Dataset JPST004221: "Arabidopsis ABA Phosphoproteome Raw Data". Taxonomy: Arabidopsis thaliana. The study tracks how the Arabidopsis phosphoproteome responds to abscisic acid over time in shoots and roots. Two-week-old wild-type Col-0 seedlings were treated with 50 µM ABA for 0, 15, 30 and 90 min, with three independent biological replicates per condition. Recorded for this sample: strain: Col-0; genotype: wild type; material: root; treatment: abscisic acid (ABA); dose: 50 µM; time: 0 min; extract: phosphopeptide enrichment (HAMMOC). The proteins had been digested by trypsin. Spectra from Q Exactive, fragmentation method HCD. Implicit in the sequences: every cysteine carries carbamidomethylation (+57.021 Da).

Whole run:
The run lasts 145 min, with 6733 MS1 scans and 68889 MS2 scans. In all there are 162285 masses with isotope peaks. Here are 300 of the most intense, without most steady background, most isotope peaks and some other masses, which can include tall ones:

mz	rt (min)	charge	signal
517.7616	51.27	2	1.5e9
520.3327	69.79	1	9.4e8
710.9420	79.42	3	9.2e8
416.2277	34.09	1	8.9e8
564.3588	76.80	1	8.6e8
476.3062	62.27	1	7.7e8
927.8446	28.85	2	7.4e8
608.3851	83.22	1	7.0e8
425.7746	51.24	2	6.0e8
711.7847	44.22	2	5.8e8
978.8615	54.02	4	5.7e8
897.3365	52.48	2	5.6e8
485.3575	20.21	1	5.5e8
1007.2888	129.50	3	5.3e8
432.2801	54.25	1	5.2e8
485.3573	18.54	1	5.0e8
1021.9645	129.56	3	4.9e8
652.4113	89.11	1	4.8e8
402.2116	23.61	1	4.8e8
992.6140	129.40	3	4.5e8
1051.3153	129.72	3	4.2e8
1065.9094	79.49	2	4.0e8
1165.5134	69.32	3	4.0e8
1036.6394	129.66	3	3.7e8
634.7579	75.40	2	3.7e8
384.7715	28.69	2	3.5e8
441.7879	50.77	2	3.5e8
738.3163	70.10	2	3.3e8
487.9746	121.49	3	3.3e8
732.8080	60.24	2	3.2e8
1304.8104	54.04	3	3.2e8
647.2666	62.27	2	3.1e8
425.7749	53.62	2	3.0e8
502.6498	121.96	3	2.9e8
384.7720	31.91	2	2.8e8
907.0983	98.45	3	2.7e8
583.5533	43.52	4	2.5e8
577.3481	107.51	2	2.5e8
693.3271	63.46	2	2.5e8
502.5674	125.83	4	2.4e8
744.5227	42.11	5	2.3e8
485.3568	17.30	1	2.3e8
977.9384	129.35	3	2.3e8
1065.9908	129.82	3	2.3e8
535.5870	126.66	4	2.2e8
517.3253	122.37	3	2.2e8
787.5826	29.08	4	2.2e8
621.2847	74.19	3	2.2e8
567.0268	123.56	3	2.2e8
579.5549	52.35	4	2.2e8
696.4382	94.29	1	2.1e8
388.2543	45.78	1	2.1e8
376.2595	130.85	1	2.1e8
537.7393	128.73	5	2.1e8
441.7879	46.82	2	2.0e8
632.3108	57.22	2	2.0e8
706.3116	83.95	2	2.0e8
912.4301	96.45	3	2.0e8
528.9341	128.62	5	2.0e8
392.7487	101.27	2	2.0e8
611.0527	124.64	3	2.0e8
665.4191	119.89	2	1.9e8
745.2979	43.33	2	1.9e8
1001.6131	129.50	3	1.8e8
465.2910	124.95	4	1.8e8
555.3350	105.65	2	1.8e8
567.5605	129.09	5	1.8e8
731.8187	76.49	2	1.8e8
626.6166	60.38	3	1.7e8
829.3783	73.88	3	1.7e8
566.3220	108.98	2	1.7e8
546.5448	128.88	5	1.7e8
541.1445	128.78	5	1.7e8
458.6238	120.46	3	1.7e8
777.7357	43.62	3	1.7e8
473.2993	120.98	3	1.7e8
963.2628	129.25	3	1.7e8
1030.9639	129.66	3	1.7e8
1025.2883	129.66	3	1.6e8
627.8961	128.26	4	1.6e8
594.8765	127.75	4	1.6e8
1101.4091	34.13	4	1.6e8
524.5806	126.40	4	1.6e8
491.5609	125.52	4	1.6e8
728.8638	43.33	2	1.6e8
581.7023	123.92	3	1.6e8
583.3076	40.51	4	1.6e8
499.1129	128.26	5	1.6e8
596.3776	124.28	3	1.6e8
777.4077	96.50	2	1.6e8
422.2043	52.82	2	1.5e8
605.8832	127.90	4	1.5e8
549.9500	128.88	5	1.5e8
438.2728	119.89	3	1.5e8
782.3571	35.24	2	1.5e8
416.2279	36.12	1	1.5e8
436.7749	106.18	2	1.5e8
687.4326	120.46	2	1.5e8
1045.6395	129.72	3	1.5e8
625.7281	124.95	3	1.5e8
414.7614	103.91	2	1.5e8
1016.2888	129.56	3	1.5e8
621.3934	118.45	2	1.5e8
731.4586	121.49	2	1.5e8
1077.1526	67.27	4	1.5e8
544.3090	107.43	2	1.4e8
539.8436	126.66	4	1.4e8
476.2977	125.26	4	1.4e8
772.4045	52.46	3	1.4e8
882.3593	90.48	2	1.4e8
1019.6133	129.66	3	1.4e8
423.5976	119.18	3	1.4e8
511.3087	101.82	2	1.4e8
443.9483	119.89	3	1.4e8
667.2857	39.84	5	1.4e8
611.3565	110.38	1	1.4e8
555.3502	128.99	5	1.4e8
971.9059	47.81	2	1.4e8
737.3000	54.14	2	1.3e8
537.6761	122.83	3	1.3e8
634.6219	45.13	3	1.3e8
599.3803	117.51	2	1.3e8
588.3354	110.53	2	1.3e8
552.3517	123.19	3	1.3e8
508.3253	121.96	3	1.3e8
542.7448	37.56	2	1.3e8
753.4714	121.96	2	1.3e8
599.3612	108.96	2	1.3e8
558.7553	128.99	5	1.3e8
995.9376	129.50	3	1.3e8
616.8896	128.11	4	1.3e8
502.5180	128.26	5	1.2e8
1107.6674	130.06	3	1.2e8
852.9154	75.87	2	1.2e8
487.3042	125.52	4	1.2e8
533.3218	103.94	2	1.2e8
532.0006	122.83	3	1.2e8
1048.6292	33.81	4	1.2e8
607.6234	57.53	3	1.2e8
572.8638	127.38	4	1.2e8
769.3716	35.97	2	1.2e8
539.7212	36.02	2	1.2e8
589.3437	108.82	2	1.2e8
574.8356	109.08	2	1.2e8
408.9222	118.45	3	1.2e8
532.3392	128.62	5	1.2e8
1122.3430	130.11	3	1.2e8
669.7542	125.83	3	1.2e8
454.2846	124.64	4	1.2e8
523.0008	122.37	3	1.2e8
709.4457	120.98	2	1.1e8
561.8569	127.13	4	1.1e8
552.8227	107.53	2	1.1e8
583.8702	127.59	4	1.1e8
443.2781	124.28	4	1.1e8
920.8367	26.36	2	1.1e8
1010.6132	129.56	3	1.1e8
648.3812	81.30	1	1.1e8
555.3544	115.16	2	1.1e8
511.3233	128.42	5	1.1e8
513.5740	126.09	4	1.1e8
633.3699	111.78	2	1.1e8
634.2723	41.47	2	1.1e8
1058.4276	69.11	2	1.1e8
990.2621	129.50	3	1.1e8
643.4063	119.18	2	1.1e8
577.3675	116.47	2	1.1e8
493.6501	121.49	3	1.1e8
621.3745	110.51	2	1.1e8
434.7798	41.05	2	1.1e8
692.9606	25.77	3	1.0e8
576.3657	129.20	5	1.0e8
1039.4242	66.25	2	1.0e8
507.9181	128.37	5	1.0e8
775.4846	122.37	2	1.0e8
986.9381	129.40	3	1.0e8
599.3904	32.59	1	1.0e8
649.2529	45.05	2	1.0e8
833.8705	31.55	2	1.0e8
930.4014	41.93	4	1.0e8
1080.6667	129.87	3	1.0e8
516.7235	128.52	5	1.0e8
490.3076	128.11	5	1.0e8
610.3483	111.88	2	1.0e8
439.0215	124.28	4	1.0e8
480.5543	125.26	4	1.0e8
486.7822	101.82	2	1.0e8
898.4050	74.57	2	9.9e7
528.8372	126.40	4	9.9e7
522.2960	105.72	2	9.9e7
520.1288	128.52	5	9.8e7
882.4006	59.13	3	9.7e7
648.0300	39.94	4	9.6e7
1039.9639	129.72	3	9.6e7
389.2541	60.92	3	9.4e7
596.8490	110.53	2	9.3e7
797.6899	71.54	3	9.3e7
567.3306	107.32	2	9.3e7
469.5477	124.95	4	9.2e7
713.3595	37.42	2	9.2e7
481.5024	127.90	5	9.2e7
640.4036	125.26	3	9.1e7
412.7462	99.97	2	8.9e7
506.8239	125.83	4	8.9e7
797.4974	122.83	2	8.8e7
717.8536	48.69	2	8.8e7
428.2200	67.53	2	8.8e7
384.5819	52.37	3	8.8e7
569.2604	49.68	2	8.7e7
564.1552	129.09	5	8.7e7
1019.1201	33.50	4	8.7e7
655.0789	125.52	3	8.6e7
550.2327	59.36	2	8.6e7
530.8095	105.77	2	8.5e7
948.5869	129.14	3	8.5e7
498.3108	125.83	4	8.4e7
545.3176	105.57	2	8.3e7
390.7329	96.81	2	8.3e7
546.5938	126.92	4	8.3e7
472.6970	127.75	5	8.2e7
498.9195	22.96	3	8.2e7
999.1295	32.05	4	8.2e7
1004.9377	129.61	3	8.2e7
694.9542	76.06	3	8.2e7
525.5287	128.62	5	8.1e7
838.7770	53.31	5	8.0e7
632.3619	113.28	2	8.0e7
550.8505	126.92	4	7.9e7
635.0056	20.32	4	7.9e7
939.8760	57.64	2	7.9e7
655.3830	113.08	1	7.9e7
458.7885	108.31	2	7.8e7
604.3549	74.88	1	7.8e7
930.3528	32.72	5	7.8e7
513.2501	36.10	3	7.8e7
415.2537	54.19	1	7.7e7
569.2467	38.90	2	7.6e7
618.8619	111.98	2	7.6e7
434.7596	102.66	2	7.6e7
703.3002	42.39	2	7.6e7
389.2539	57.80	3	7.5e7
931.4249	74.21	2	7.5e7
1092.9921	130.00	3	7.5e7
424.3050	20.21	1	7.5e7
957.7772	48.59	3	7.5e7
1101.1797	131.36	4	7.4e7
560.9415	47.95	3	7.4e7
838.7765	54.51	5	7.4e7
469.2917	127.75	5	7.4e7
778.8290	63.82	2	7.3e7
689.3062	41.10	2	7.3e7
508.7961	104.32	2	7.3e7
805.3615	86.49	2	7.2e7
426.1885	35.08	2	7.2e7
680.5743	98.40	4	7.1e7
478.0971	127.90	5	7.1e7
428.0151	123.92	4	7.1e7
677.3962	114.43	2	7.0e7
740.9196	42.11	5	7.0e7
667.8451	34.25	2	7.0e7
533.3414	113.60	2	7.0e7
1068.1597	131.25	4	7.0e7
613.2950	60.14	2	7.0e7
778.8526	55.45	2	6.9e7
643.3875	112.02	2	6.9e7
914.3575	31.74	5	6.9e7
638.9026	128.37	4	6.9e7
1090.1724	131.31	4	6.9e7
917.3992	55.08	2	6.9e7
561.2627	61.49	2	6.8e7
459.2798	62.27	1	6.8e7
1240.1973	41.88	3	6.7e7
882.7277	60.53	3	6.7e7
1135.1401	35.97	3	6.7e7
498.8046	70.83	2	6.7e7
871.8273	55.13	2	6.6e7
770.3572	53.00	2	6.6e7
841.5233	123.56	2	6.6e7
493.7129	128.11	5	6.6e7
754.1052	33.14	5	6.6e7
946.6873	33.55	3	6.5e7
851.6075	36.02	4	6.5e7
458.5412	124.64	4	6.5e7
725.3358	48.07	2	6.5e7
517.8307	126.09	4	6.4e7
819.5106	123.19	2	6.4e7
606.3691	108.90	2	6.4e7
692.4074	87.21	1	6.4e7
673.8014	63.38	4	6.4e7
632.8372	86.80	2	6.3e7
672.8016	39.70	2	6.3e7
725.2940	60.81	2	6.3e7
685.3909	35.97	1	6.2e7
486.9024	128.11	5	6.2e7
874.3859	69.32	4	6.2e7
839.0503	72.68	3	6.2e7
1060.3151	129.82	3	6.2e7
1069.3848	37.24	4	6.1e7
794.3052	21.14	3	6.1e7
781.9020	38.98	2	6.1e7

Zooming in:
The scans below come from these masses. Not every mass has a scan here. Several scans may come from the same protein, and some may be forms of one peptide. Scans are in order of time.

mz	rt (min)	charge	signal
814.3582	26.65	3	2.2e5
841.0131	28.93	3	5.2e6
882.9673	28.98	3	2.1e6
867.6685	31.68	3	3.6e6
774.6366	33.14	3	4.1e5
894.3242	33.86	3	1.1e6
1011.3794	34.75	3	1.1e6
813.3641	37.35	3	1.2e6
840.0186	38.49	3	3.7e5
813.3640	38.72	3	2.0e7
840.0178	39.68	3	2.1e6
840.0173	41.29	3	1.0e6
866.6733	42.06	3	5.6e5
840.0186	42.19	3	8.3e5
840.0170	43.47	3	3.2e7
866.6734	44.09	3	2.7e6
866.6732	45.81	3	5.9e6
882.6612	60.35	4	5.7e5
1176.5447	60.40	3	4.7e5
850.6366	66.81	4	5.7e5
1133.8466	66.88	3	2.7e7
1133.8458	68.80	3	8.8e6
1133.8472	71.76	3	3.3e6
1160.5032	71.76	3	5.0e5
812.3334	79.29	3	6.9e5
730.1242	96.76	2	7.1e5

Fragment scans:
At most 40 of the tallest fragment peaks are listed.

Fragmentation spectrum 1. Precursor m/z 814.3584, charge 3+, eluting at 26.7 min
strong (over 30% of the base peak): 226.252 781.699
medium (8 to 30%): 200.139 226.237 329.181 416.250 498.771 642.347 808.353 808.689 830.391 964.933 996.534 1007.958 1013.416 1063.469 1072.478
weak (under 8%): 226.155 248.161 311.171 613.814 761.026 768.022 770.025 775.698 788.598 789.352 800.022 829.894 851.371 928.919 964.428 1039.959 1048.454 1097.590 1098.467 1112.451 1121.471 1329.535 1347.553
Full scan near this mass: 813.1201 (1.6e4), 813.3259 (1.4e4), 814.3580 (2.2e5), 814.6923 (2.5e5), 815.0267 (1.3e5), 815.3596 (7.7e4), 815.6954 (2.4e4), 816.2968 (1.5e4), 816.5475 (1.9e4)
Leading candidate: AKESAS[Phospho]ESESEETPKEPEPATK - 0.45; alternatively AKES[Phospho]ASESESEETPKEPEPATK - 0.35; alternatively AKESASESES[Phospho]EETPKEPEPATK - 0.05
Marked peaks for the first candidate:
- 200.14: b2
- 226.16: int. PK
- 248.16: y2
- 311.17: b3-18
- 329.18: b3
- 416.25: y4
- 498.77: y9^2+
- 613.81: y11^2+
- 642.35: y6
- 781.70: prec-98^3+
- 808.35: prec-18^3+
- 808.69: prec-17^3+
- 829.89: y15^2+
- 830.39: y15^2+ 13C
- 851.37: b16-98^2+
- 928.92: y17-98^2+
- 964.43: b18-98^2+
- 964.93: b18-98^2+ 13C
- 996.53: y9
- 1007.96: y19-98^2+
- 1013.42: b18^2+
- 1048.45: b20-98^2+
- 1072.48: y20-98^2+
- 1097.59: y10
- 1112.45: y20-18^2+
- 1121.47: y20^2+
- 1347.55: b13-98

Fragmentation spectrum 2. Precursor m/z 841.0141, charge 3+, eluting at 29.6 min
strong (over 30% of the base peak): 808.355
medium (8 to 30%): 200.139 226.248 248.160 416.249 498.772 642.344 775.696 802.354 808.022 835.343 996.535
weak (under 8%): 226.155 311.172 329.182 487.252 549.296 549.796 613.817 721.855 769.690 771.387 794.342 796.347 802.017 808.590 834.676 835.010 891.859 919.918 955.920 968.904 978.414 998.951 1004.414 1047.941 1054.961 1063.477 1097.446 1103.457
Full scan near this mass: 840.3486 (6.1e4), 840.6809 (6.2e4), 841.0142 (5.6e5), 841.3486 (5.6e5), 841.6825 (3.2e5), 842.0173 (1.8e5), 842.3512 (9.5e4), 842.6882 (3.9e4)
Leading candidate: AKESAS[Phospho]ES[Phospho]ESEETPKEPEPATK - 0.75; alternatively AKESAS[Phospho]ESES[Phospho]EETPKEPEPATK - 0.10; alternatively AKESASES[Phospho]ES[Phospho]EETPKEPEPATK - 0.05
Marked peaks for the first candidate:
- 200.14: b2
- 226.16: int. PK
- 248.16: y2
- 311.17: b3-18
- 329.18: b3
- 416.25: y4
- 487.25: b5
- 498.77: y9^2+
- 549.30: y10^2+
- 549.80: y10^2+ 13C
- 613.82: y11^2+
- 642.34: y6
- 721.86: y13^2+
- 771.39: y7
- 808.36: prec-98^3+
- 835.01: prec-18^3+
- 835.34: prec-17^3+
- 968.90: y17-98^2+
- 996.54: y9
- 1004.41: b18-98^2+
- 1047.94: y19-98^2+

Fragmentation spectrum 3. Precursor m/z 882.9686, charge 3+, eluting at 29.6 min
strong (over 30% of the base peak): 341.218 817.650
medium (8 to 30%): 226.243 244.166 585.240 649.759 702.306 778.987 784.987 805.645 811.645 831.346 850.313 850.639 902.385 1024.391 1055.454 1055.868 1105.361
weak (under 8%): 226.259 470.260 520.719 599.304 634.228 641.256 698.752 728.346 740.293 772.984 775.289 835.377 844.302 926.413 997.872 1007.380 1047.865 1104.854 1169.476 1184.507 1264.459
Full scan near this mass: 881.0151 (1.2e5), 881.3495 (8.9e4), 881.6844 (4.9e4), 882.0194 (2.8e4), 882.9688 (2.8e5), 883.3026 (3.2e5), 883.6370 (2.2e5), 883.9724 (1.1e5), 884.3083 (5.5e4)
Leading candidate: EASREEEAS[Phospho]S[Phospho]EEES[Phospho]EEEEPPK - 0.98
Marked peaks:
- 244.17: y2
- 341.22: y3
- 470.26: y4
- 599.30: y5
- 634.23: b11-98^2+
- 698.75: b12-98^2+
- 702.31: b6
- 728.35: y6
- 831.35: b7
- 850.31: prec-98^3+
- 902.39: b8
- 926.41: y8-98
- 1024.39: y8
- 1055.45: y9-98
- 1104.85: b18-98^2+
- 1105.36: b18-98^2+ 13C
- 1264.46: y10-18

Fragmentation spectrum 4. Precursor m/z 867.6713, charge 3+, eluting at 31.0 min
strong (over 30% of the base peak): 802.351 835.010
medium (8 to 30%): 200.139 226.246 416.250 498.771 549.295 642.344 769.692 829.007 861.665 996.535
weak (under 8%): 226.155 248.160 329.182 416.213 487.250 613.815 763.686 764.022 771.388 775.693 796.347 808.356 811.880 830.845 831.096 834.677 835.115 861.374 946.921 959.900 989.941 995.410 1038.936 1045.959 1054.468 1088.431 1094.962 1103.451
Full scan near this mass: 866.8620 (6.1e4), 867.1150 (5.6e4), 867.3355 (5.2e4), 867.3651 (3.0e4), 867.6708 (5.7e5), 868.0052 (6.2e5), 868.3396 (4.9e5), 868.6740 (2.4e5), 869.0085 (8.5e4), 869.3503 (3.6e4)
Leading candidate: AKESAS[Phospho]ES[Phospho]ES[Phospho]EETPKEPEPATK - 0.85
Marked peaks:
- 200.14: b2
- 226.16: int. PK
- 248.16: y2
- 329.18: b3
- 416.21: b4
- 416.25: y4
- 487.25: b5
- 498.77: y9^2+
- 549.30: y10^2+
- 613.82: y11^2+
- 642.34: y6
- 771.39: y7
- 835.01: prec-98^3+
- 861.67: prec-18^3+
- 996.54: y9

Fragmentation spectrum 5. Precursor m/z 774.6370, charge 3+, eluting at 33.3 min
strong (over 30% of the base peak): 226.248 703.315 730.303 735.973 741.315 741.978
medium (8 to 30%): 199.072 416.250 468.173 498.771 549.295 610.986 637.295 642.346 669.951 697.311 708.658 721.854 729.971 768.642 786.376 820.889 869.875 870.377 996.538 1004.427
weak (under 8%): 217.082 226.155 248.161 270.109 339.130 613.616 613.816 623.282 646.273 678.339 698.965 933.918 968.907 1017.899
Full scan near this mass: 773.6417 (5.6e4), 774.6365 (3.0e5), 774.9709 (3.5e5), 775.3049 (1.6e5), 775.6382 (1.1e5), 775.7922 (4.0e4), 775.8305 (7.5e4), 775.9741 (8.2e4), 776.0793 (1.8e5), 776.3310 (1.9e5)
Compared with scan 4, the neutral mass is about 279.10 Da lighter. Recurring here: that scan's y2, y4, y6, y9, y9^2+, y10^2+ and y11^2+.
Leading candidate: ESAS[Phospho]ES[Phospho]ESEETPKEPEPATK - 0.98
Marked peaks:
- 199.07: b2-18
- 217.08: b2
- 248.16: y2
- 270.11: b3-18
- 416.25: y4
- 498.77: y9^2+
- 549.30: y10^2+
- 613.82: y11^2+
- 642.35: y6
- 678.34: y12^2+
- 721.85: y13^2+
- 741.98: prec-98^3+
- 786.38: y14^2+
- 820.89: y15-98^2+
- 869.88: y15^2+
- 870.38: y15^2+ 13C
- 968.91: y17-98^2+
- 996.54: y9
- 1004.43: y18-98^2+
- 1017.90: y17^2+

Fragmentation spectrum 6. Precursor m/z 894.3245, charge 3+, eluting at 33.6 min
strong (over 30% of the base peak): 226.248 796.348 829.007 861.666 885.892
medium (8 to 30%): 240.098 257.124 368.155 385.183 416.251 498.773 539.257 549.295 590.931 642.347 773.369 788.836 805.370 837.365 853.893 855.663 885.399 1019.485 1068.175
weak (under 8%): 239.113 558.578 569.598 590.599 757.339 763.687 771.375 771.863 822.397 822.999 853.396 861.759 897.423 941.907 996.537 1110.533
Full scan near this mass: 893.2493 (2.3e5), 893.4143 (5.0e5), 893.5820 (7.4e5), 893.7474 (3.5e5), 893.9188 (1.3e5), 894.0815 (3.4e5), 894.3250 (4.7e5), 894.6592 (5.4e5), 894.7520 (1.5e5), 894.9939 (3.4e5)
Leading candidate: AKES[Phospho]AS[Phospho]ES[Phospho]ES[Phospho]EETPKEPEPATK - 0.25; alternatively AKES[Phospho]AS[Phospho]ESES[Phospho]EET[Phospho]PKEPEPATK - 0.05; alternatively AKES[Phospho]ASES[Phospho]ES[Phospho]EET[Phospho]PKEPEPATK - 0.05; alternatively AKES[Phospho]AS[Phospho]ES[Phospho]ESEET[Phospho]PKEPEPATK - 0.05
Marked peaks for the first candidate:
- 416.25: y4
- 498.77: y9^2+
- 549.30: y10^2+
- 642.35: y6
- 861.67: prec-98^3+
- 996.54: y9

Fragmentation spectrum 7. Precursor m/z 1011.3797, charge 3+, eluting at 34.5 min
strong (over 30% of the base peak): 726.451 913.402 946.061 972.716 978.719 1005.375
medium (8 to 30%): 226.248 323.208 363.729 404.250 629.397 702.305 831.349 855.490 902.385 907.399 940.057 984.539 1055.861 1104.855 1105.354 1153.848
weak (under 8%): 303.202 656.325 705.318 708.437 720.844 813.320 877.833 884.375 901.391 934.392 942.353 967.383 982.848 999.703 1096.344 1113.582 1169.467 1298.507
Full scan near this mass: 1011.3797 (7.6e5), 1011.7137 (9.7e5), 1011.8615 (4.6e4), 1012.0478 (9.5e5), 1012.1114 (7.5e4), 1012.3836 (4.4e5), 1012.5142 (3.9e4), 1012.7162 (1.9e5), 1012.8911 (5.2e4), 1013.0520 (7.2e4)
Relative to scan 3, the neutral mass is about 385.23 Da heavier. The peaks in common include that scan's b6, b7 and b8. Shifted by that mass: scan 3's y2 to 629.40 (y6 here), y3 to 726.45 (y7 here), y4 to 855.49 (y8 here), y5 to 984.54 (y9 here), y6 to 1113.58 (y10 here).
Leading candidate: EASREEEAS[Phospho]S[Phospho]EEES[Phospho]EEEEPPKTVGK - 0.95
Marked peaks:
- 303.20: y3
- 323.21: int. PPK
- 363.73: y7^2+
- 404.25: y4
- 629.40: y6
- 656.33: y12-98^2+
- 702.31: b6
- 705.32: y12^2+
- 708.44: y7-18
- 720.84: y13-98^2+
- 726.45: y7
- 831.35: b7
- 855.49: y8
- 884.38: b8-18
- 902.39: b8
- 978.72: prec-98^3+
- 984.54: y9
- 1005.38: prec-18^3+
- 1104.86: b18-98^2+
- 1105.35: b18-98^2+ 13C
- 1113.58: y10
- 1153.85: b18^2+

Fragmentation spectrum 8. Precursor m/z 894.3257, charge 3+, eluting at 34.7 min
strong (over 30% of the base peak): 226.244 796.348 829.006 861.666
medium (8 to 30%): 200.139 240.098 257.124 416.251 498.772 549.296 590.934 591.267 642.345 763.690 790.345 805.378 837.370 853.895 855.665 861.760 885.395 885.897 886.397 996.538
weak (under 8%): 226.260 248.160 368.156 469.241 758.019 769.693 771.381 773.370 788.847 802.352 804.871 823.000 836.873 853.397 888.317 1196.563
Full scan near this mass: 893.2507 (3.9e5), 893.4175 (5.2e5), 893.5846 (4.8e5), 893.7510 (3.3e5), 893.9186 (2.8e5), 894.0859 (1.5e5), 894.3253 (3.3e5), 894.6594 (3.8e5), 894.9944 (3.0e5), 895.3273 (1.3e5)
Against scan 4, this peptide measures about 79.96 Da heavier. Shared peaks include scan 4's b2, y2, y4, y6, y7, y9, y9^2+ and y10^2+.
Leading candidate: AKES[Phospho]AS[Phospho]ES[Phospho]ES[Phospho]EETPKEPEPATK - 0.55; alternatively AKES[Phospho]AS[Phospho]ESES[Phospho]EET[Phospho]PKEPEPATK - 0.10; alternatively AKES[Phospho]AS[Phospho]ES[Phospho]ESEET[Phospho]PKEPEPATK - 0.05; alternatively AKES[Phospho]ASES[Phospho]ES[Phospho]EET[Phospho]PKEPEPATK - 0.05
Marked peaks for the first candidate:
- 200.14: b2
- 248.16: y2
- 416.25: y4
- 469.24: b5-98
- 498.77: y9^2+
- 549.30: y10^2+
- 642.35: y6
- 771.38: y7
- 861.67: prec-98^3+
- 888.32: prec-18^3+
- 996.54: y9

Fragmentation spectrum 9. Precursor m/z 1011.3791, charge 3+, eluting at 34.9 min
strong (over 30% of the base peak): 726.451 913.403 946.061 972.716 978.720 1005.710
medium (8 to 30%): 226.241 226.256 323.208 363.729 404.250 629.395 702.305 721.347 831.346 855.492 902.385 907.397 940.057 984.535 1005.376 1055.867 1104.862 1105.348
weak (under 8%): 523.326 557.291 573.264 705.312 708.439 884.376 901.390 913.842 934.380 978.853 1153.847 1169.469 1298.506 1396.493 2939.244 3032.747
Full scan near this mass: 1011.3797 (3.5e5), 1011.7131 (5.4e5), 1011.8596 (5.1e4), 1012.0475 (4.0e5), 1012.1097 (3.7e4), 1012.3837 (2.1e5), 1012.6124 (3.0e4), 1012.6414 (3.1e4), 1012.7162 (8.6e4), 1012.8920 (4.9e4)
Same precursor as scan 7 and at about the same time. Shared peaks include that scan's b18^2+, y4, y6, y7, y7^2+, y8, y9 and y12^2+.
Leading candidate: EASREEEAS[Phospho]S[Phospho]EEES[Phospho]EEEEPPKTVGK - 0.95
Marked peaks:
- 323.21: int. PPK
- 363.73: y7^2+
- 404.25: y4
- 523.33: int. PPKTV
- 557.29: y10^2+
- 573.26: b5
- 629.40: y6
- 702.31: b6
- 705.31: y12^2+
- 708.44: y7-18
- 726.45: y7
- 831.35: b7
- 855.49: y8
- 884.38: b8-18
- 902.39: b8
- 978.72: prec-98^3+
- 984.54: y9
- 1005.38: prec-18^3+
- 1005.71: prec-17^3+
- 1104.86: b18-98^2+
- 1153.85: b18^2+
- 1396.49: b12-98

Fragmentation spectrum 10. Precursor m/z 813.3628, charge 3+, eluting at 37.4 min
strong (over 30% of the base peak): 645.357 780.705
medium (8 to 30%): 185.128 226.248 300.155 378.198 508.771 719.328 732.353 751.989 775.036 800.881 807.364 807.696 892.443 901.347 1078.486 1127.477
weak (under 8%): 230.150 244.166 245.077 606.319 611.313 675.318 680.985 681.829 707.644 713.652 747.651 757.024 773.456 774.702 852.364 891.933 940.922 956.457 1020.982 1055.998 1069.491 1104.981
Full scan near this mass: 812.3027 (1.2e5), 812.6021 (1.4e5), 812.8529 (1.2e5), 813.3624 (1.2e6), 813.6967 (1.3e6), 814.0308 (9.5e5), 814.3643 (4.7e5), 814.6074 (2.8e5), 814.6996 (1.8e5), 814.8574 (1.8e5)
Leading candidate: AIDEES[Phospho]LHTSSGDNEKPAVSSGK - 0.98
Marked peaks:
- 185.13: b2
- 245.08: int. DE
- 300.16: b3
- 378.20: y4
- 508.77: y10^2+
- 645.36: y7
- 681.83: y14^2+
- 732.35: y15^2+
- 751.99: y21^3+
- 773.46: y8
- 780.71: prec-98^3+
- 800.88: y16^2+
- 807.36: prec-18^3+
- 807.70: prec-18^3+ 13C
- 891.93: y18-98^2+
- 940.92: y18^2+
- 956.46: y19-98^2+
- 1020.98: y20-98^2+
- 1078.49: y21-98^2+
- 1127.48: y21^2+

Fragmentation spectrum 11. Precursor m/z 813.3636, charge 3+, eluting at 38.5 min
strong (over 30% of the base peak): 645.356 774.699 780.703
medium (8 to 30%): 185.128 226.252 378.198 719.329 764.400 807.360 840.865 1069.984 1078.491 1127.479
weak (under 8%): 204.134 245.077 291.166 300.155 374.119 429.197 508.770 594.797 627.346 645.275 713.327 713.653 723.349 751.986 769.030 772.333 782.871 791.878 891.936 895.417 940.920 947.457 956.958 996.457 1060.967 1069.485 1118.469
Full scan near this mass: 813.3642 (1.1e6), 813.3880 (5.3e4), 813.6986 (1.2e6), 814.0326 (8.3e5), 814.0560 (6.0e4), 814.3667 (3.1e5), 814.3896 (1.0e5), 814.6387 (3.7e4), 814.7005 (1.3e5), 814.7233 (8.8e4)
Leading candidate: AIDEESLHTSS[Phospho]GDNEKPAVSSGK - 0.40; alternatively AIDEESLHTS[Phospho]SGDNEKPAVSSGK - 0.40; alternatively AIDEESLHT[Phospho]SSGDNEKPAVSSGK - 0.15
Marked peaks for the first candidate:
- 185.13: b2
- 204.13: y2
- 245.08: int. DE
- 291.17: y3
- 300.16: b3
- 374.12: int. DEE
- 378.20: y4
- 429.20: b4
- 508.77: y10^2+
- 594.80: y12^2+
- 627.35: y7-18
- 645.28: b6
- 645.36: y7
- 723.35: y15-98^2+
- 751.99: y21^3+
- 772.33: y15^2+
- 780.70: prec-98^3+
- 791.88: y16-98^2+
- 807.36: prec-18^3+
- 840.87: y16^2+
- 891.94: y18-98^2+
- 895.42: b8
- 940.92: y18^2+
- 996.46: b9
- 1060.97: y20-18^2+
- 1078.49: y21-98^2+
- 1118.47: y21-18^2+
- 1127.48: y21^2+

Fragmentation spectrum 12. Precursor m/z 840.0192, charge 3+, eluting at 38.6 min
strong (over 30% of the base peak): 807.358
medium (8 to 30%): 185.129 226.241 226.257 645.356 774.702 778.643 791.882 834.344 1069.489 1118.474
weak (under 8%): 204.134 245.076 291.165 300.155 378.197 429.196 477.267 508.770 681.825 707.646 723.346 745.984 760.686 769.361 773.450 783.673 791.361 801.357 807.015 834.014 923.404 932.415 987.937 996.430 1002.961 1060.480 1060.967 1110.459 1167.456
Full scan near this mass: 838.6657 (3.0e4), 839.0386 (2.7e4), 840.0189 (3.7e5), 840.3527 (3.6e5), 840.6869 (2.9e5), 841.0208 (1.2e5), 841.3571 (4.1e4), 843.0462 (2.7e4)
Leading candidate: AIDEES[Phospho]LHT[Phospho]SSGDNEKPAVSSGK - 0.40; alternatively AIDEES[Phospho]LHTS[Phospho]SGDNEKPAVSSGK - 0.30; alternatively AIDEES[Phospho]LHTSS[Phospho]GDNEKPAVSSGK - 0.25
Marked peaks for the first candidate:
- 185.13: b2
- 204.13: y2
- 245.08: int. DE
- 291.17: y3
- 300.16: b3
- 378.20: y4
- 429.20: b4
- 477.27: y5
- 508.77: y10^2+
- 645.36: y7
- 681.83: y14^2+
- 723.35: y15-98^2+
- 773.45: y8
- 778.64: y21^3+
- 791.88: y16-98^2+
- 807.36: prec-98^3+
- 834.01: prec-18^3+
- 834.34: prec-17^3+
- 996.43: y19-98^2+
- 1060.97: y20-98^2+
- 1118.47: y21-98^2+
- 1167.46: y21^2+

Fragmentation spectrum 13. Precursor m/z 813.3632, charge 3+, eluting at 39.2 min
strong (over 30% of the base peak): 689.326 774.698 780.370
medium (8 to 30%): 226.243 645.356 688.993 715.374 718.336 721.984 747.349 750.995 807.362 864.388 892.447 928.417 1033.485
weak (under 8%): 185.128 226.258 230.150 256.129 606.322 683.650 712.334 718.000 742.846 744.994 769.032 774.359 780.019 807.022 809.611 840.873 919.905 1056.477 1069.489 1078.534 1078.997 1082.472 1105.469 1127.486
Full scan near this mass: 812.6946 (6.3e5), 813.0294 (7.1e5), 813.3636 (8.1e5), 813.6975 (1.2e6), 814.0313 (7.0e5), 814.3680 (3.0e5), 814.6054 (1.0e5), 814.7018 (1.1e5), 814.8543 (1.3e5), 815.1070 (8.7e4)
Leading candidate: AIDEESLHTS[Phospho]SGDNEKPAVSSGK - 0.25; alternatively AIDEESLHTSS[Phospho]GDNEKPAVSSGK - 0.20; alternatively AIDEESLHT[Phospho]SSGDNEKPAVSSGK - 0.10; alternatively AIDEES[Phospho]LHTSSGDNEKPAVSSGK - 0.05
Marked peaks for the first candidate:
- 185.13: b2
- 645.36: y7
- 807.36: prec-18^3+
- 840.87: y16^2+
- 1127.49: y21^2+

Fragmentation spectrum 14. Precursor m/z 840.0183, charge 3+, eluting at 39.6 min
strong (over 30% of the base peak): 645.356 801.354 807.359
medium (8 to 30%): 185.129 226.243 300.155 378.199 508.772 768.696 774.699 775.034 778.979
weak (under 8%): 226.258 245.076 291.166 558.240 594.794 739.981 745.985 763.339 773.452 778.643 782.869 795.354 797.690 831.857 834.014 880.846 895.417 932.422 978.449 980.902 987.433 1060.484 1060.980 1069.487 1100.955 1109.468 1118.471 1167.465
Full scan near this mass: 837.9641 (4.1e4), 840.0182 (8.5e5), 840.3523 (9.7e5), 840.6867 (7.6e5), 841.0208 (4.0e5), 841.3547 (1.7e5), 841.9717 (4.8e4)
Leading candidate: AIDEESLHTS[Phospho]S[Phospho]GDNEKPAVSSGK - 0.35; alternatively AIDEESLHT[Phospho]SS[Phospho]GDNEKPAVSSGK - 0.35; alternatively AIDEESLHT[Phospho]S[Phospho]SGDNEKPAVSSGK - 0.30
Marked peaks for the first candidate:
- 185.13: b2
- 245.08: int. DE
- 291.17: y3
- 300.16: b3
- 378.20: y4
- 508.77: y10^2+
- 558.24: b5
- 594.79: y12^2+
- 645.36: y7
- 773.45: y8
- 778.64: y21^3+
- 778.98: y21^3+ 13C
- 807.36: prec-98^3+
- 831.86: y16-98^2+
- 834.01: prec-18^3+
- 880.85: y16^2+
- 895.42: b8
- 978.45: b9-18
- 980.90: y18^2+
- 1118.47: y21-98^2+
- 1167.47: y21^2+

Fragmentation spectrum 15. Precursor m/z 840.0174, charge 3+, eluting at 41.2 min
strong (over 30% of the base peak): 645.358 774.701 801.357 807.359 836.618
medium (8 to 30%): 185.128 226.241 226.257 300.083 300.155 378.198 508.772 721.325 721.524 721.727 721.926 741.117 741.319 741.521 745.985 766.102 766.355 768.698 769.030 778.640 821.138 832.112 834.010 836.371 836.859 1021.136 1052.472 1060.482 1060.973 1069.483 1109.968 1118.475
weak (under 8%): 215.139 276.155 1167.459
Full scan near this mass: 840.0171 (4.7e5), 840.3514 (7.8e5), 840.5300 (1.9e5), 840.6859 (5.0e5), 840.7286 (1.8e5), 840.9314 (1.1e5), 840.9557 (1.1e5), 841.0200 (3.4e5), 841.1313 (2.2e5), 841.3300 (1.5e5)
Leading candidate: AIDEES[Phospho]LHTS[Phospho]SGDNEKPAVSSGK - 0.15; alternatively AIDEES[Phospho]LHTSS[Phospho]GDNEKPAVSSGK - 0.15; alternatively AIDEESLHTS[Phospho]S[Phospho]GDNEKPAVSSGK - 0.10; alternatively AIDEES[Phospho]LHT[Phospho]SSGDNEKPAVSSGK - 0.05
Marked peaks for the first candidate:
- 185.13: b2
- 300.16: b3
- 378.20: y4
- 508.77: y10^2+
- 645.36: y7
- 778.64: y21^3+
- 807.36: prec-98^3+
- 834.01: prec-18^3+
- 1118.48: y21-98^2+
- 1167.46: y21^2+

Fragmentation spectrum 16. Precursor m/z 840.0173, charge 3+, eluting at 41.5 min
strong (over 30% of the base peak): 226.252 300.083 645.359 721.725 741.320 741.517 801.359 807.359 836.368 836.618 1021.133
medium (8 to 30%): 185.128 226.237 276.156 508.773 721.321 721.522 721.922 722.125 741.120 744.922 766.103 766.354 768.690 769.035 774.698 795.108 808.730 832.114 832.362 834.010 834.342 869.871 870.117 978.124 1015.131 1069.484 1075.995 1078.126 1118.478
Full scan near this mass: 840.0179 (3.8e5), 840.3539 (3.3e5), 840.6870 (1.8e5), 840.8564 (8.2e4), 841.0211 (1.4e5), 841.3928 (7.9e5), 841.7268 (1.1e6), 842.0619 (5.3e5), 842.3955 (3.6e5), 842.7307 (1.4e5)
Leading candidate: AIDEES[Phospho]LHTS[Phospho]SGDNEKPAVSSGK - 0.15; alternatively AIDEESLHTS[Phospho]S[Phospho]GDNEKPAVSSGK - 0.15; alternatively AIDEES[Phospho]LHTSS[Phospho]GDNEKPAVSSGK - 0.10; alternatively AIDEES[Phospho]LHT[Phospho]SSGDNEKPAVSSGK - 0.05
Marked peaks for the first candidate:
- 185.13: b2
- 508.77: y10^2+
- 645.36: y7
- 807.36: prec-98^3+
- 832.36: y16-17^2+
- 834.01: prec-18^3+
- 834.34: prec-17^3+
- 1118.48: y21-98^2+

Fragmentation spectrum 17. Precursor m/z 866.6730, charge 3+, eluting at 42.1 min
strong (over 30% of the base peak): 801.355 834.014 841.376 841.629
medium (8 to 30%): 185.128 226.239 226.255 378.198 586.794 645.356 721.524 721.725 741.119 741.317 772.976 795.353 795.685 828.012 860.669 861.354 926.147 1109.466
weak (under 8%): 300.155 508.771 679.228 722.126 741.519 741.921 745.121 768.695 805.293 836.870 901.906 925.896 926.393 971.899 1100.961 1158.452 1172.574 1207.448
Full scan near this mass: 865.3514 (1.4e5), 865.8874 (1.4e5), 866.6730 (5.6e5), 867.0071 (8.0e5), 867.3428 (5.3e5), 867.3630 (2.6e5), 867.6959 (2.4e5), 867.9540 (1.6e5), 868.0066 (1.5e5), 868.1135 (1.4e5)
Leading candidate: AIDEES[Phospho]LHTS[Phospho]S[Phospho]GDNEKPAVSSGK - 0.40; alternatively AIDEES[Phospho]LHT[Phospho]S[Phospho]SGDNEKPAVSSGK - 0.15; alternatively AIDEES[Phospho]LHT[Phospho]SS[Phospho]GDNEKPAVSSGK - 0.15; alternatively AIDEESLHT[Phospho]S[Phospho]S[Phospho]GDNEKPAVSSGK - 0.15
Marked peaks for the first candidate:
- 185.13: b2
- 300.16: b3
- 378.20: y4
- 508.77: y10^2+
- 645.36: y7
- 805.29: y21^3+
- 834.01: prec-98^3+
- 860.67: prec-18^3+
- 971.90: y18-98^2+
- 1158.45: y21-98^2+
- 1207.45: y21^2+

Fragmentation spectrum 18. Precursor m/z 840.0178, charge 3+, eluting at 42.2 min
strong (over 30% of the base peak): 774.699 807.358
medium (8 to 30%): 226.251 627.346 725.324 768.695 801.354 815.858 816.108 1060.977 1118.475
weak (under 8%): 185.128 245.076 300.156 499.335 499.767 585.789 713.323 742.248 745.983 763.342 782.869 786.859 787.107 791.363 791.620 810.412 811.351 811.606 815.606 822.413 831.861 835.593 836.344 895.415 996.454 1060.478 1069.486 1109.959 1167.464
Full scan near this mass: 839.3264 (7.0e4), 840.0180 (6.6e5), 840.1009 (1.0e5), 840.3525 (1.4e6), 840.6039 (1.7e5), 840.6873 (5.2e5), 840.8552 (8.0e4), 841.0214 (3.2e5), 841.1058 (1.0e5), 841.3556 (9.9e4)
Leading candidate: AIDEESLHTSS[Phospho]GDNEKPAVSS[Phospho]GK - 0.20; alternatively AIDEESLHTS[Phospho]SGDNEKPAVSS[Phospho]GK - 0.15; alternatively AIDEESLHTSS[Phospho]GDNEKPAVS[Phospho]SGK - 0.15; alternatively AIDEESLHTS[Phospho]SGDNEKPAVS[Phospho]SGK - 0.15
Marked peaks for the first candidate:
- 185.13: b2
- 245.08: int. DE
- 300.16: b3
- 499.77: y10-98^2+
- 585.79: y12-98^2+
- 627.35: y7-98
- 725.32: y7
- 807.36: prec-98^3+
- 831.86: y16-98^2+
- 895.42: b8
- 1109.96: y20^2+
- 1118.48: y21-98^2+
- 1167.46: y21^2+

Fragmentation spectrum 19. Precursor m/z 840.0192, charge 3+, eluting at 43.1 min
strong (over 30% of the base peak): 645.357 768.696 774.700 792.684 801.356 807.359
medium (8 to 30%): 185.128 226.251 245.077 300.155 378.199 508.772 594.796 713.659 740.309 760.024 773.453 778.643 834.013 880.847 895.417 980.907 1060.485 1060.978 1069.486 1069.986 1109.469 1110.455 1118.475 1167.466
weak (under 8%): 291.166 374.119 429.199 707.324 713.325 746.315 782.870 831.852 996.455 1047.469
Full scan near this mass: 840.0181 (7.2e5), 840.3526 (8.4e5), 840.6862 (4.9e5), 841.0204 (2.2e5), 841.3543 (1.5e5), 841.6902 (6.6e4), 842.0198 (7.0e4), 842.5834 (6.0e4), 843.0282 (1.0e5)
Leading candidate: AIDEESLHTS[Phospho]S[Phospho]GDNEKPAVSSGK - 0.40; alternatively AIDEESLHT[Phospho]SS[Phospho]GDNEKPAVSSGK - 0.30; alternatively AIDEESLHT[Phospho]S[Phospho]SGDNEKPAVSSGK - 0.25
Marked peaks for the first candidate:
- 185.13: b2
- 245.08: int. DE
- 291.17: y3
- 300.16: b3
- 374.12: int. DEE
- 378.20: y4
- 429.20: b4
- 508.77: y10^2+
- 594.80: y12^2+
- 645.36: y7
- 773.45: y8
- 778.64: y21^3+
- 807.36: prec-98^3+
- 831.85: y16-98^2+
- 834.01: prec-18^3+
- 880.85: y16^2+
- 895.42: b8
- 980.91: y18^2+
- 996.46: b9
- 1118.48: y21-98^2+
- 1167.47: y21^2+

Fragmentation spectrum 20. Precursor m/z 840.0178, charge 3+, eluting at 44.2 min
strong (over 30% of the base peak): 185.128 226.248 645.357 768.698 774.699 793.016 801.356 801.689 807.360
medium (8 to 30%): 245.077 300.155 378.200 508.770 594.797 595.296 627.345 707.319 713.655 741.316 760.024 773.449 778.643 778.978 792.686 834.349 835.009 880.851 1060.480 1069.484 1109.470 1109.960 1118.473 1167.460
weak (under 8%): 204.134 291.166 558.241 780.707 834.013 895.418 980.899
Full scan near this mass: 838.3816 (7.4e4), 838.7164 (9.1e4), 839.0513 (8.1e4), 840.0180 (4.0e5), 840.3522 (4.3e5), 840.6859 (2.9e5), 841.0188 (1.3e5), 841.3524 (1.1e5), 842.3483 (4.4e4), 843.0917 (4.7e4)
Leading candidate: AIDEESLHTS[Phospho]S[Phospho]GDNEKPAVSSGK - 0.40; alternatively AIDEESLHT[Phospho]SS[Phospho]GDNEKPAVSSGK - 0.25; alternatively AIDEESLHT[Phospho]S[Phospho]SGDNEKPAVSSGK - 0.25
Marked peaks for the first candidate:
- 185.13: b2
- 204.13: y2
- 245.08: int. DE
- 291.17: y3
- 300.16: b3
- 378.20: y4
- 508.77: y10^2+
- 558.24: b5
- 594.80: y12^2+
- 595.30: y12^2+ 13C
- 627.35: y7-18
- 645.36: y7
- 773.45: y8
- 778.64: y21^3+
- 778.98: y21^3+ 13C
- 807.36: prec-98^3+
- 834.01: prec-18^3+
- 834.35: prec-17^3+
- 880.85: y16^2+
- 895.42: b8
- 980.90: y18^2+
- 1109.96: y20^2+
- 1118.47: y21-98^2+
- 1167.46: y21^2+

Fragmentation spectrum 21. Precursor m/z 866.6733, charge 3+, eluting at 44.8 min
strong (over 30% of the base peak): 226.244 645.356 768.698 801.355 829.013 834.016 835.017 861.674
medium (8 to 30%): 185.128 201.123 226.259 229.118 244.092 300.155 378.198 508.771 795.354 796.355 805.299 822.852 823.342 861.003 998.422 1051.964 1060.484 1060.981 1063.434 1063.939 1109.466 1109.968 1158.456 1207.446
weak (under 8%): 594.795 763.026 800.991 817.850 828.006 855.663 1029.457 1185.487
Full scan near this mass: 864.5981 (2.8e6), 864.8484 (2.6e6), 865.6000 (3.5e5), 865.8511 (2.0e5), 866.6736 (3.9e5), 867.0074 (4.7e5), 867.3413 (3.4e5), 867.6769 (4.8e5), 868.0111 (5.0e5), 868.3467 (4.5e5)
Leading candidate: AIDEES[Phospho]LHTS[Phospho]S[Phospho]GDNEKPAVSSGK - 0.35; alternatively AIDEES[Phospho]LHT[Phospho]S[Phospho]SGDNEKPAVSSGK - 0.20; alternatively AIDEES[Phospho]LHT[Phospho]SS[Phospho]GDNEKPAVSSGK - 0.20; alternatively AIDEESLHT[Phospho]S[Phospho]S[Phospho]GDNEKPAVSSGK - 0.10
Marked peaks for the first candidate:
- 185.13: b2
- 300.16: b3
- 378.20: y4
- 508.77: y10^2+
- 594.80: y12^2+
- 645.36: y7
- 805.30: y21^3+
- 834.02: prec-98^3+
- 861.00: prec-17^3+
- 1158.46: y21-98^2+
- 1207.45: y21^2+

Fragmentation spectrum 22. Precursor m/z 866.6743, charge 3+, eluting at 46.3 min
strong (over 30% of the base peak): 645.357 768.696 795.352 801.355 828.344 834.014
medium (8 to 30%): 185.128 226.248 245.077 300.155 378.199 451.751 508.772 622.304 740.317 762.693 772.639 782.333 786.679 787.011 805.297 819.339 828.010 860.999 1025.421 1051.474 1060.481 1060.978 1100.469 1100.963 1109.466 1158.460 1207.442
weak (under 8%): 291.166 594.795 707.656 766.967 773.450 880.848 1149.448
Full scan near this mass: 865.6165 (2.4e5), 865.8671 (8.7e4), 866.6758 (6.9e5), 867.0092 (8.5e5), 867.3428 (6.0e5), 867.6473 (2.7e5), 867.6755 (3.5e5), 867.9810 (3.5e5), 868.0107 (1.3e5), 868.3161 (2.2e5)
Leading candidate: AIDEES[Phospho]LHTS[Phospho]S[Phospho]GDNEKPAVSSGK - 0.40; alternatively AIDEES[Phospho]LHT[Phospho]SS[Phospho]GDNEKPAVSSGK - 0.25; alternatively AIDEES[Phospho]LHT[Phospho]S[Phospho]SGDNEKPAVSSGK - 0.20
Marked peaks for the first candidate:
- 185.13: b2
- 245.08: int. DE
- 291.17: y3
- 300.16: b3
- 378.20: y4
- 451.75: y9^2+
- 508.77: y10^2+
- 594.80: y12^2+
- 645.36: y7
- 773.45: y8
- 805.30: y21^3+
- 834.01: prec-98^3+
- 861.00: prec-17^3+
- 880.85: y16^2+
- 1158.46: y21-98^2+
- 1207.44: y21^2+

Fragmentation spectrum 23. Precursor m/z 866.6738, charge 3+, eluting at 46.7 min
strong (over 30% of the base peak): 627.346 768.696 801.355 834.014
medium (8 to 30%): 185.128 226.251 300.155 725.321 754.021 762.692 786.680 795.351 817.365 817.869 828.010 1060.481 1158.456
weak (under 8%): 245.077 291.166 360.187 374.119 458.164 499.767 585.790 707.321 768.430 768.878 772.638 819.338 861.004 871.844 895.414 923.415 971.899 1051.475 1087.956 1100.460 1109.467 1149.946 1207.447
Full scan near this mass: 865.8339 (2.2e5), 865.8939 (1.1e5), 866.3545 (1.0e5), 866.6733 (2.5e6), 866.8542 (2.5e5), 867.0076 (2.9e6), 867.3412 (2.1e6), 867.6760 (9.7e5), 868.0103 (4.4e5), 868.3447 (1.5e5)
Leading candidate: AIDEESLHTS[Phospho]S[Phospho]GDNEKPAVS[Phospho]SGK - 0.35; alternatively AIDEESLHT[Phospho]SS[Phospho]GDNEKPAVS[Phospho]SGK - 0.25; alternatively AIDEESLHT[Phospho]S[Phospho]SGDNEKPAVS[Phospho]SGK - 0.20
Marked peaks for the first candidate:
- 185.13: b2
- 245.08: int. DE
- 291.17: y3
- 300.16: b3
- 360.19: y4-98
- 374.12: int. DEE
- 458.16: y4
- 499.77: y10-98^2+
- 585.79: y12-98^2+
- 627.35: y7-98
- 725.32: y7
- 834.01: prec-98^3+
- 861.00: prec-17^3+
- 871.84: y16-98^2+
- 895.41: b8
- 971.90: y18-98^2+
- 1158.46: y21-98^2+
- 1207.45: y21^2+

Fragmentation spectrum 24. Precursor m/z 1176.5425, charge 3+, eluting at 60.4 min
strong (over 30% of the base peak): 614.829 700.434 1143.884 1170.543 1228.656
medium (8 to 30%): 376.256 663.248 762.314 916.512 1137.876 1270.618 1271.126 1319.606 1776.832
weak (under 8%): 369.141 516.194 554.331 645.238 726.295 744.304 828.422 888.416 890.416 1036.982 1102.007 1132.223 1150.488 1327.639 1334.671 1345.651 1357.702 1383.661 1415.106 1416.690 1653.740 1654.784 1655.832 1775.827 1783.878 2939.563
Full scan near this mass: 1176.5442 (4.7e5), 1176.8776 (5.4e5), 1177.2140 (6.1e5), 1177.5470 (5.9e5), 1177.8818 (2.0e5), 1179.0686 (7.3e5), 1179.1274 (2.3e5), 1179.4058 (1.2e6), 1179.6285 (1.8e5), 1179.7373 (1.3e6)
Leading candidate: ESSTEEVKPSASIATEEVS[Phospho]EEPNTSEPQVTKK - 0.90
Marked peaks:
- 376.26: y3
- 516.19: b5-18
- 554.33: int. PQVTK
- 614.83: y11^2+
- 645.24: b6-18
- 663.25: b6
- 700.43: y6
- 744.30: b7-18
- 762.31: b7
- 888.42: b17^2+
- 890.42: b8
- 916.51: y8
- 1036.98: b20-98^2+
- 1143.88: prec-98^3+
- 1150.49: b21^2+
- 1170.54: prec-18^3+
- 1228.66: y11
- 1270.62: y24-98^2+
- 1271.13: y24-98^2+ 13C
- 1319.61: y24^2+
- 1327.64: b13-18
- 1334.67: y25-98^2+
- 1345.65: b13
- 1357.70: y12
- 1383.66: y25^2+
- 1416.69: b14
- 1653.74: y14
- 1775.83: b17
- 1776.83: b17 13C
- 1783.88: y16-98

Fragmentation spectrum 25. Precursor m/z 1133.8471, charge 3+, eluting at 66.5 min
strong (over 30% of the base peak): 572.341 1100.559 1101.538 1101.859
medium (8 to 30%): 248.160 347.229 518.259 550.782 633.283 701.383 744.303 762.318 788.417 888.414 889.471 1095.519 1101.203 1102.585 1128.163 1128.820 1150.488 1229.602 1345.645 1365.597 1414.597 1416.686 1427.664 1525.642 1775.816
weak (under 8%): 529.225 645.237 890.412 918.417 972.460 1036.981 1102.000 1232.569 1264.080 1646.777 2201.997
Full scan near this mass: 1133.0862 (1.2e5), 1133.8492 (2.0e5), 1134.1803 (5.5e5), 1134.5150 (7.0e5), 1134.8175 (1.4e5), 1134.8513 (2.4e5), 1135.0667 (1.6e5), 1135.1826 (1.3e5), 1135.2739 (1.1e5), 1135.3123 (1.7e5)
Compared with scan 24, the neutral mass is about 128.09 Da lighter. The peaks in common include scan 24's b7, b8, b13, b14, b17, b17^2+ and b21^2+. Shifted by that mass, divided by the ion's charge: scan 24's y6 to 572.34 (y5 here), y8 to 788.42 (y7 here), y11 to 1100.56 (y10 here), y11^2+ to 550.78 (y10^2+ here), y12 to 1229.60 (y11 here).
Leading candidate: ESSTEEVKPSASIATEEVS[Phospho]EEPNTSEPQVTK - 0.99
Marked peaks:
- 248.16: y2
- 347.23: y3
- 529.23: int. PNTSE
- 550.78: y10^2+
- 572.34: y5
- 645.24: b6-18
- 701.38: y6
- 744.30: b7-18
- 762.32: b7
- 788.42: y7
- 888.41: b17^2+
- 889.47: y8
- 890.41: b8
- 972.46: b19-98^2+
- 1036.98: b20-98^2+
- 1100.56: y10
- 1128.16: prec-17^3+
- 1150.49: b21^2+
- 1229.60: y11
- 1232.57: b12
- 1345.65: b13
- 1414.60: b26^2+
- 1416.69: b14
- 1427.66: y13-98
- 1525.64: y13
- 1646.78: b16
- 1775.82: b17
- 2202.00: b21-98

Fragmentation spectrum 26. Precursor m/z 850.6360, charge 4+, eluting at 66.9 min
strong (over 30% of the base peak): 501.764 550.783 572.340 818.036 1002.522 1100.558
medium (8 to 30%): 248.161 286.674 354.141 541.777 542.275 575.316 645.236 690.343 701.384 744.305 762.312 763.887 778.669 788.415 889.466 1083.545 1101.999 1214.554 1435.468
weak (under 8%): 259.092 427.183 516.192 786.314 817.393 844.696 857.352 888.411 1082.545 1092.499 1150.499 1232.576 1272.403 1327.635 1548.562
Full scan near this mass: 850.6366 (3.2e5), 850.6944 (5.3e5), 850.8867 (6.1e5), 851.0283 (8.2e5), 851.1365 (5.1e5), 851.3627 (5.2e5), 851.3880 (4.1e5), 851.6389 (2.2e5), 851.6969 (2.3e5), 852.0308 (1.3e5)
Same neutral mass as scan 25, in a different charge state and at about the same time. Shared peaks include that scan's b21^2+, y2, y5, y6, y7, y8, y10 and y10^2+.
Leading candidate: ESSTEEVKPSASIATEEVS[Phospho]EEPNTSEPQVTK - 0.70; alternatively ESSTEEVKPSASIAT[Phospho]EEVSEEPNTSEPQVTK - 0.05; alternatively ESSTEEVKPS[Phospho]ASIATEEVSEEPNTSEPQVTK - 0.05
Marked peaks for the first candidate:
- 248.16: y2
- 259.09: int. EE
- 286.67: y5^2+
- 516.19: b5-18
- 541.78: y10-18^2+
- 542.28: y10-17^2+
- 550.78: y10^2+
- 572.34: y5
- 645.24: b6-18
- 701.38: y6
- 744.31: b7-18
- 762.31: b7
- 788.42: y7
- 888.41: b17^2+
- 889.47: y8
- 1082.55: y10-18
- 1083.55: y10-18 13C
- 1100.56: y10
- 1150.50: b21^2+
- 1214.55: b12-18
- 1232.58: b12
- 1327.64: b13-18

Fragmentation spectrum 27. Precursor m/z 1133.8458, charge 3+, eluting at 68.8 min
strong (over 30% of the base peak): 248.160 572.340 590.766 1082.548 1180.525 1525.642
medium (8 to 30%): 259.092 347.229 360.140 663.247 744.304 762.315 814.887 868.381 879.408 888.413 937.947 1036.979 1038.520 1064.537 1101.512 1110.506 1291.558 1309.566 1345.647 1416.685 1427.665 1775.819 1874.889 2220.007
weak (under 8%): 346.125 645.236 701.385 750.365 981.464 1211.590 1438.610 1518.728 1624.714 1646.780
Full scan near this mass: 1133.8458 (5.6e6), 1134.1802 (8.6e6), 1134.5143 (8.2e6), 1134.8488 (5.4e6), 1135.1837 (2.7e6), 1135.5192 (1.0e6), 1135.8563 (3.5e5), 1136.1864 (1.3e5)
Same precursor as scan 25, but 2 min later. A modification may sit on another residue here, which would move the fragments between the two sites. Shared peaks include scan 25's b16, b17, b17^2+, y2, y3, y5, y6 and y13.
Leading candidate: ESSTEEVKPSASIATEEVSEEPNTS[Phospho]EPQVTK - 0.95
Marked peaks:
- 248.16: y2
- 259.09: int. EE
- 346.13: int. SEE
- 347.23: y3
- 360.14: int. TEE
- 572.34: y5
- 590.77: y10^2+
- 645.24: b6-18
- 663.25: b6
- 701.39: y6
- 744.30: b7-18
- 750.37: b15-18^2+
- 762.32: b7
- 814.89: b16-18^2+
- 868.38: y7
- 879.41: b17-18^2+
- 888.41: b17^2+
- 937.95: b18^2+
- 981.46: b19^2+
- 1036.98: b20-18^2+
- 1082.55: y10-98
- 1110.51: b21^2+
- 1180.53: y10
- 1211.59: y11-98
- 1291.56: y11-18
- 1309.57: y11
- 1345.65: b13
- 1416.69: b14
- 1427.67: y13-98
- 1438.61: y12
- 1525.64: y13
- 1624.71: y14
- 1646.78: b16
- 1775.82: b17
- 1874.89: b18
- 2220.01: b21

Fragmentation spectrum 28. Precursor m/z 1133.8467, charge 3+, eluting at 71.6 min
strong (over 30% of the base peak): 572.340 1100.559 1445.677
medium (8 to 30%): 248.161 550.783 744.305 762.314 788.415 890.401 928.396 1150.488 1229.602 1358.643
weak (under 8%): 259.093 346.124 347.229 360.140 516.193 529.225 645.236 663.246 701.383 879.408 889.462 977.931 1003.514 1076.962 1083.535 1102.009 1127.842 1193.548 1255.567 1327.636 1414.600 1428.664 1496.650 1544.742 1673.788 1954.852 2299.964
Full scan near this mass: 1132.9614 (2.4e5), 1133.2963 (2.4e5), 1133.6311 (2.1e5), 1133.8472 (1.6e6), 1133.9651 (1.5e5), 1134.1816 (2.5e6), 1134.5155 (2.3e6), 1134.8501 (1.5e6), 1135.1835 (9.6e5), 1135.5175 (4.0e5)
Same precursor as scan 25, but 5 min later. A modification may sit on another residue here, which would move the fragments between the two sites. Recurring here: that scan's y3, y5, y6, y7, y8, y10, y10^2+ and y11.
Leading candidate: ESSTEEVKPS[Phospho]ASIATEEVSEEPNTSEPQVTK - 0.50; alternatively ESSTEEVKPSAS[Phospho]IATEEVSEEPNTSEPQVTK - 0.45
Marked peaks for the first candidate:
- 248.16: y2
- 259.09: int. EE
- 346.12: int. SEE
- 347.23: y3
- 360.14: int. TEE
- 516.19: b5-18
- 529.23: int. PNTSE
- 550.78: y10^2+
- 572.34: y5
- 645.24: b6-18
- 663.25: b6
- 701.38: y6
- 744.31: b7-18
- 762.31: b7
- 788.42: y7
- 879.41: b17-98^2+
- 889.46: y8
- 928.40: b17^2+
- 977.93: b18^2+
- 1003.51: y9
- 1076.96: b20-18^2+
- 1083.54: y10-17
- 1100.56: y10
- 1127.84: prec-18^3+
- 1150.49: b21^2+
- 1229.60: y11
- 1255.57: y23^2+
- 1327.64: b13-98
- 1358.64: y12
- 1414.60: b26^2+
- 1445.68: y13
- 1496.65: b14
- 1544.74: y14
- 1673.79: y15
- 1954.85: b18
- 2299.96: b21

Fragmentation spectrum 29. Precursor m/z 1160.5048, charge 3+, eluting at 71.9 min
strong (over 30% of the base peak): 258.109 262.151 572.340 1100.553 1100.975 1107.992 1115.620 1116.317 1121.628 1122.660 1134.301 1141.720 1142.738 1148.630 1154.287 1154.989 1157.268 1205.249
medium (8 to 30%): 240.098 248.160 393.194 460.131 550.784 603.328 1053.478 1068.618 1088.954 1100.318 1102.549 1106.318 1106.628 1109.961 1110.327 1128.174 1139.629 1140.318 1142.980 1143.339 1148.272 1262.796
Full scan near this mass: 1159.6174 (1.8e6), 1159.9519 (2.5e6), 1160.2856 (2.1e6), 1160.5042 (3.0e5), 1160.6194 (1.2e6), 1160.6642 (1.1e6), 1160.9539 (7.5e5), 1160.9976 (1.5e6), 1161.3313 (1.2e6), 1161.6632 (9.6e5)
Leading candidate: no reliable match

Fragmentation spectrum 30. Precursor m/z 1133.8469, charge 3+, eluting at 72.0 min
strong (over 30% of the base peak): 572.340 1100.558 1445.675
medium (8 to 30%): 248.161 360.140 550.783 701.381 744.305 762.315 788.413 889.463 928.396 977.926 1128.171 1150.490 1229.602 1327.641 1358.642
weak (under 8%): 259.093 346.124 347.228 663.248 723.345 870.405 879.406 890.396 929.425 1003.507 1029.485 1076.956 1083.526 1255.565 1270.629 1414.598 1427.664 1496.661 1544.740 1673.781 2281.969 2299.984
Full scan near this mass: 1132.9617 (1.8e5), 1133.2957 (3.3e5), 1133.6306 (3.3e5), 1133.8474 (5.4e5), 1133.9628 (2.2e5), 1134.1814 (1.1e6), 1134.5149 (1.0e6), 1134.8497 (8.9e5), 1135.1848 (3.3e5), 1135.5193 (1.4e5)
Leading candidate: ESSTEEVKPS[Phospho]ASIATEEVSEEPNTSEPQVTK - 0.50; alternatively ESSTEEVKPSAS[Phospho]IATEEVSEEPNTSEPQVTK - 0.45
Marked peaks for the first candidate:
- 248.16: y2
- 259.09: int. EE
- 346.12: int. SEE
- 347.23: y3
- 360.14: int. TEE
- 550.78: y10^2+
- 572.34: y5
- 663.25: b6
- 701.38: y6
- 723.35: y13^2+
- 744.31: b7-18
- 762.32: b7
- 788.41: y7
- 879.41: b17-98^2+
- 889.46: y8
- 928.40: b17^2+
- 977.93: b18^2+
- 1003.51: y9
- 1076.96: b20-18^2+
- 1083.53: y10-17
- 1100.56: y10
- 1128.17: prec-17^3+
- 1150.49: b21^2+
- 1229.60: y11
- 1255.57: y23^2+
- 1270.63: y24-98^2+
- 1327.64: b13-98
- 1358.64: y12
- 1414.60: b26^2+
- 1427.66: y13-18
- 1445.68: y13
- 1496.66: b14
- 1544.74: y14
- 1673.78: y15
- 2281.97: b21-18
- 2299.98: b21

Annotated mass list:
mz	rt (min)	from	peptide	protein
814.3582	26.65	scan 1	AKESAS[Phospho]ESESEETPKEPEPATK (site uncertain)	PDS5C
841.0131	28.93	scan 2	AKESAS[Phospho]ES[Phospho]ESEETPKEPEPATK (site uncertain)	PDS5C
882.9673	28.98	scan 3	EASREEEAS[Phospho]S[Phospho]EEES[Phospho]EEEEPPK	PDS5C
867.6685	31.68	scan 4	AKESAS[Phospho]ES[Phospho]ES[Phospho]EETPKEPEPATK	PDS5C
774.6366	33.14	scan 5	ESAS[Phospho]ES[Phospho]ESEETPKEPEPATK	PDS5C
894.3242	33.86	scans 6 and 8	AKES[Phospho]AS[Phospho]ES[Phospho]ES[Phospho]EETPKEPEPATK (uncertain)	PDS5C, if the peptide is right
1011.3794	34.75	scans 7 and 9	EASREEEAS[Phospho]S[Phospho]EEES[Phospho]EEEEPPKTVGK	PDS5C
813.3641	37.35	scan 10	AIDEES[Phospho]LHTSSGDNEKPAVSSGK	PDS5C
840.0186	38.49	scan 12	AIDEES[Phospho]LHT[Phospho]SSGDNEKPAVSSGK (site uncertain)	PDS5C
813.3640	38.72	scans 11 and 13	AIDEESLHTSS[Phospho]GDNEKPAVSSGK (site uncertain)	PDS5C
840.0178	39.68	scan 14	AIDEESLHTS[Phospho]S[Phospho]GDNEKPAVSSGK (site uncertain)	PDS5C
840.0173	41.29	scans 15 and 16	AIDEES[Phospho]LHTS[Phospho]SGDNEKPAVSSGK (only a guess)	PDS5C, if the peptide is right
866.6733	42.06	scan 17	AIDEES[Phospho]LHTS[Phospho]S[Phospho]GDNEKPAVSSGK (site uncertain)	PDS5C
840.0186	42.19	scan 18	AIDEESLHTSS[Phospho]GDNEKPAVSS[Phospho]GK (only a guess)	PDS5C, if the peptide is right
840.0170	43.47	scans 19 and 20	AIDEESLHTS[Phospho]S[Phospho]GDNEKPAVSSGK (site uncertain)	PDS5C
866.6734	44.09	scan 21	AIDEES[Phospho]LHTS[Phospho]S[Phospho]GDNEKPAVSSGK (site uncertain)	PDS5C
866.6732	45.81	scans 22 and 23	AIDEES[Phospho]LHTS[Phospho]S[Phospho]GDNEKPAVSSGK (site uncertain)	PDS5C
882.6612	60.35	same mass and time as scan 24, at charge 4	ESSTEEVKPSASIATEEVS[Phospho]EEPNTSEPQVTKK	PDS5C
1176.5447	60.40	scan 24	ESSTEEVKPSASIATEEVS[Phospho]EEPNTSEPQVTKK	PDS5C
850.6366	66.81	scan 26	ESSTEEVKPSASIATEEVS[Phospho]EEPNTSEPQVTK (uncertain)	PDS5C, if the peptide is right
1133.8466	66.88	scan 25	ESSTEEVKPSASIATEEVS[Phospho]EEPNTSEPQVTK	PDS5C
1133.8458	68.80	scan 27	ESSTEEVKPSASIATEEVSEEPNTS[Phospho]EPQVTK	PDS5C
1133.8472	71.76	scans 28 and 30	ESSTEEVKPS[Phospho]ASIATEEVSEEPNTSEPQVTK (site uncertain)	PDS5C
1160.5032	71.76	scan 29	unknown	-
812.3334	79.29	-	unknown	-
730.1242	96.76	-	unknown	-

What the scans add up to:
- Scans 1, 2, 3, 4, 5, 7, 9, 10, 11, 12, 14, 17, 19, 20, 21, 22, 24, 25, 27, 28 and 30: 7 peptides of Sister chromatid cohesion protein PDS5 homolog C (PDS5C, Q8GUP3). These scans cover residues 459-490, 549-571, 740-764 and 833-854 of its 873 residues. Scans 6, 8, 13, 15, 16, 18, 23 and 26 may belong here too.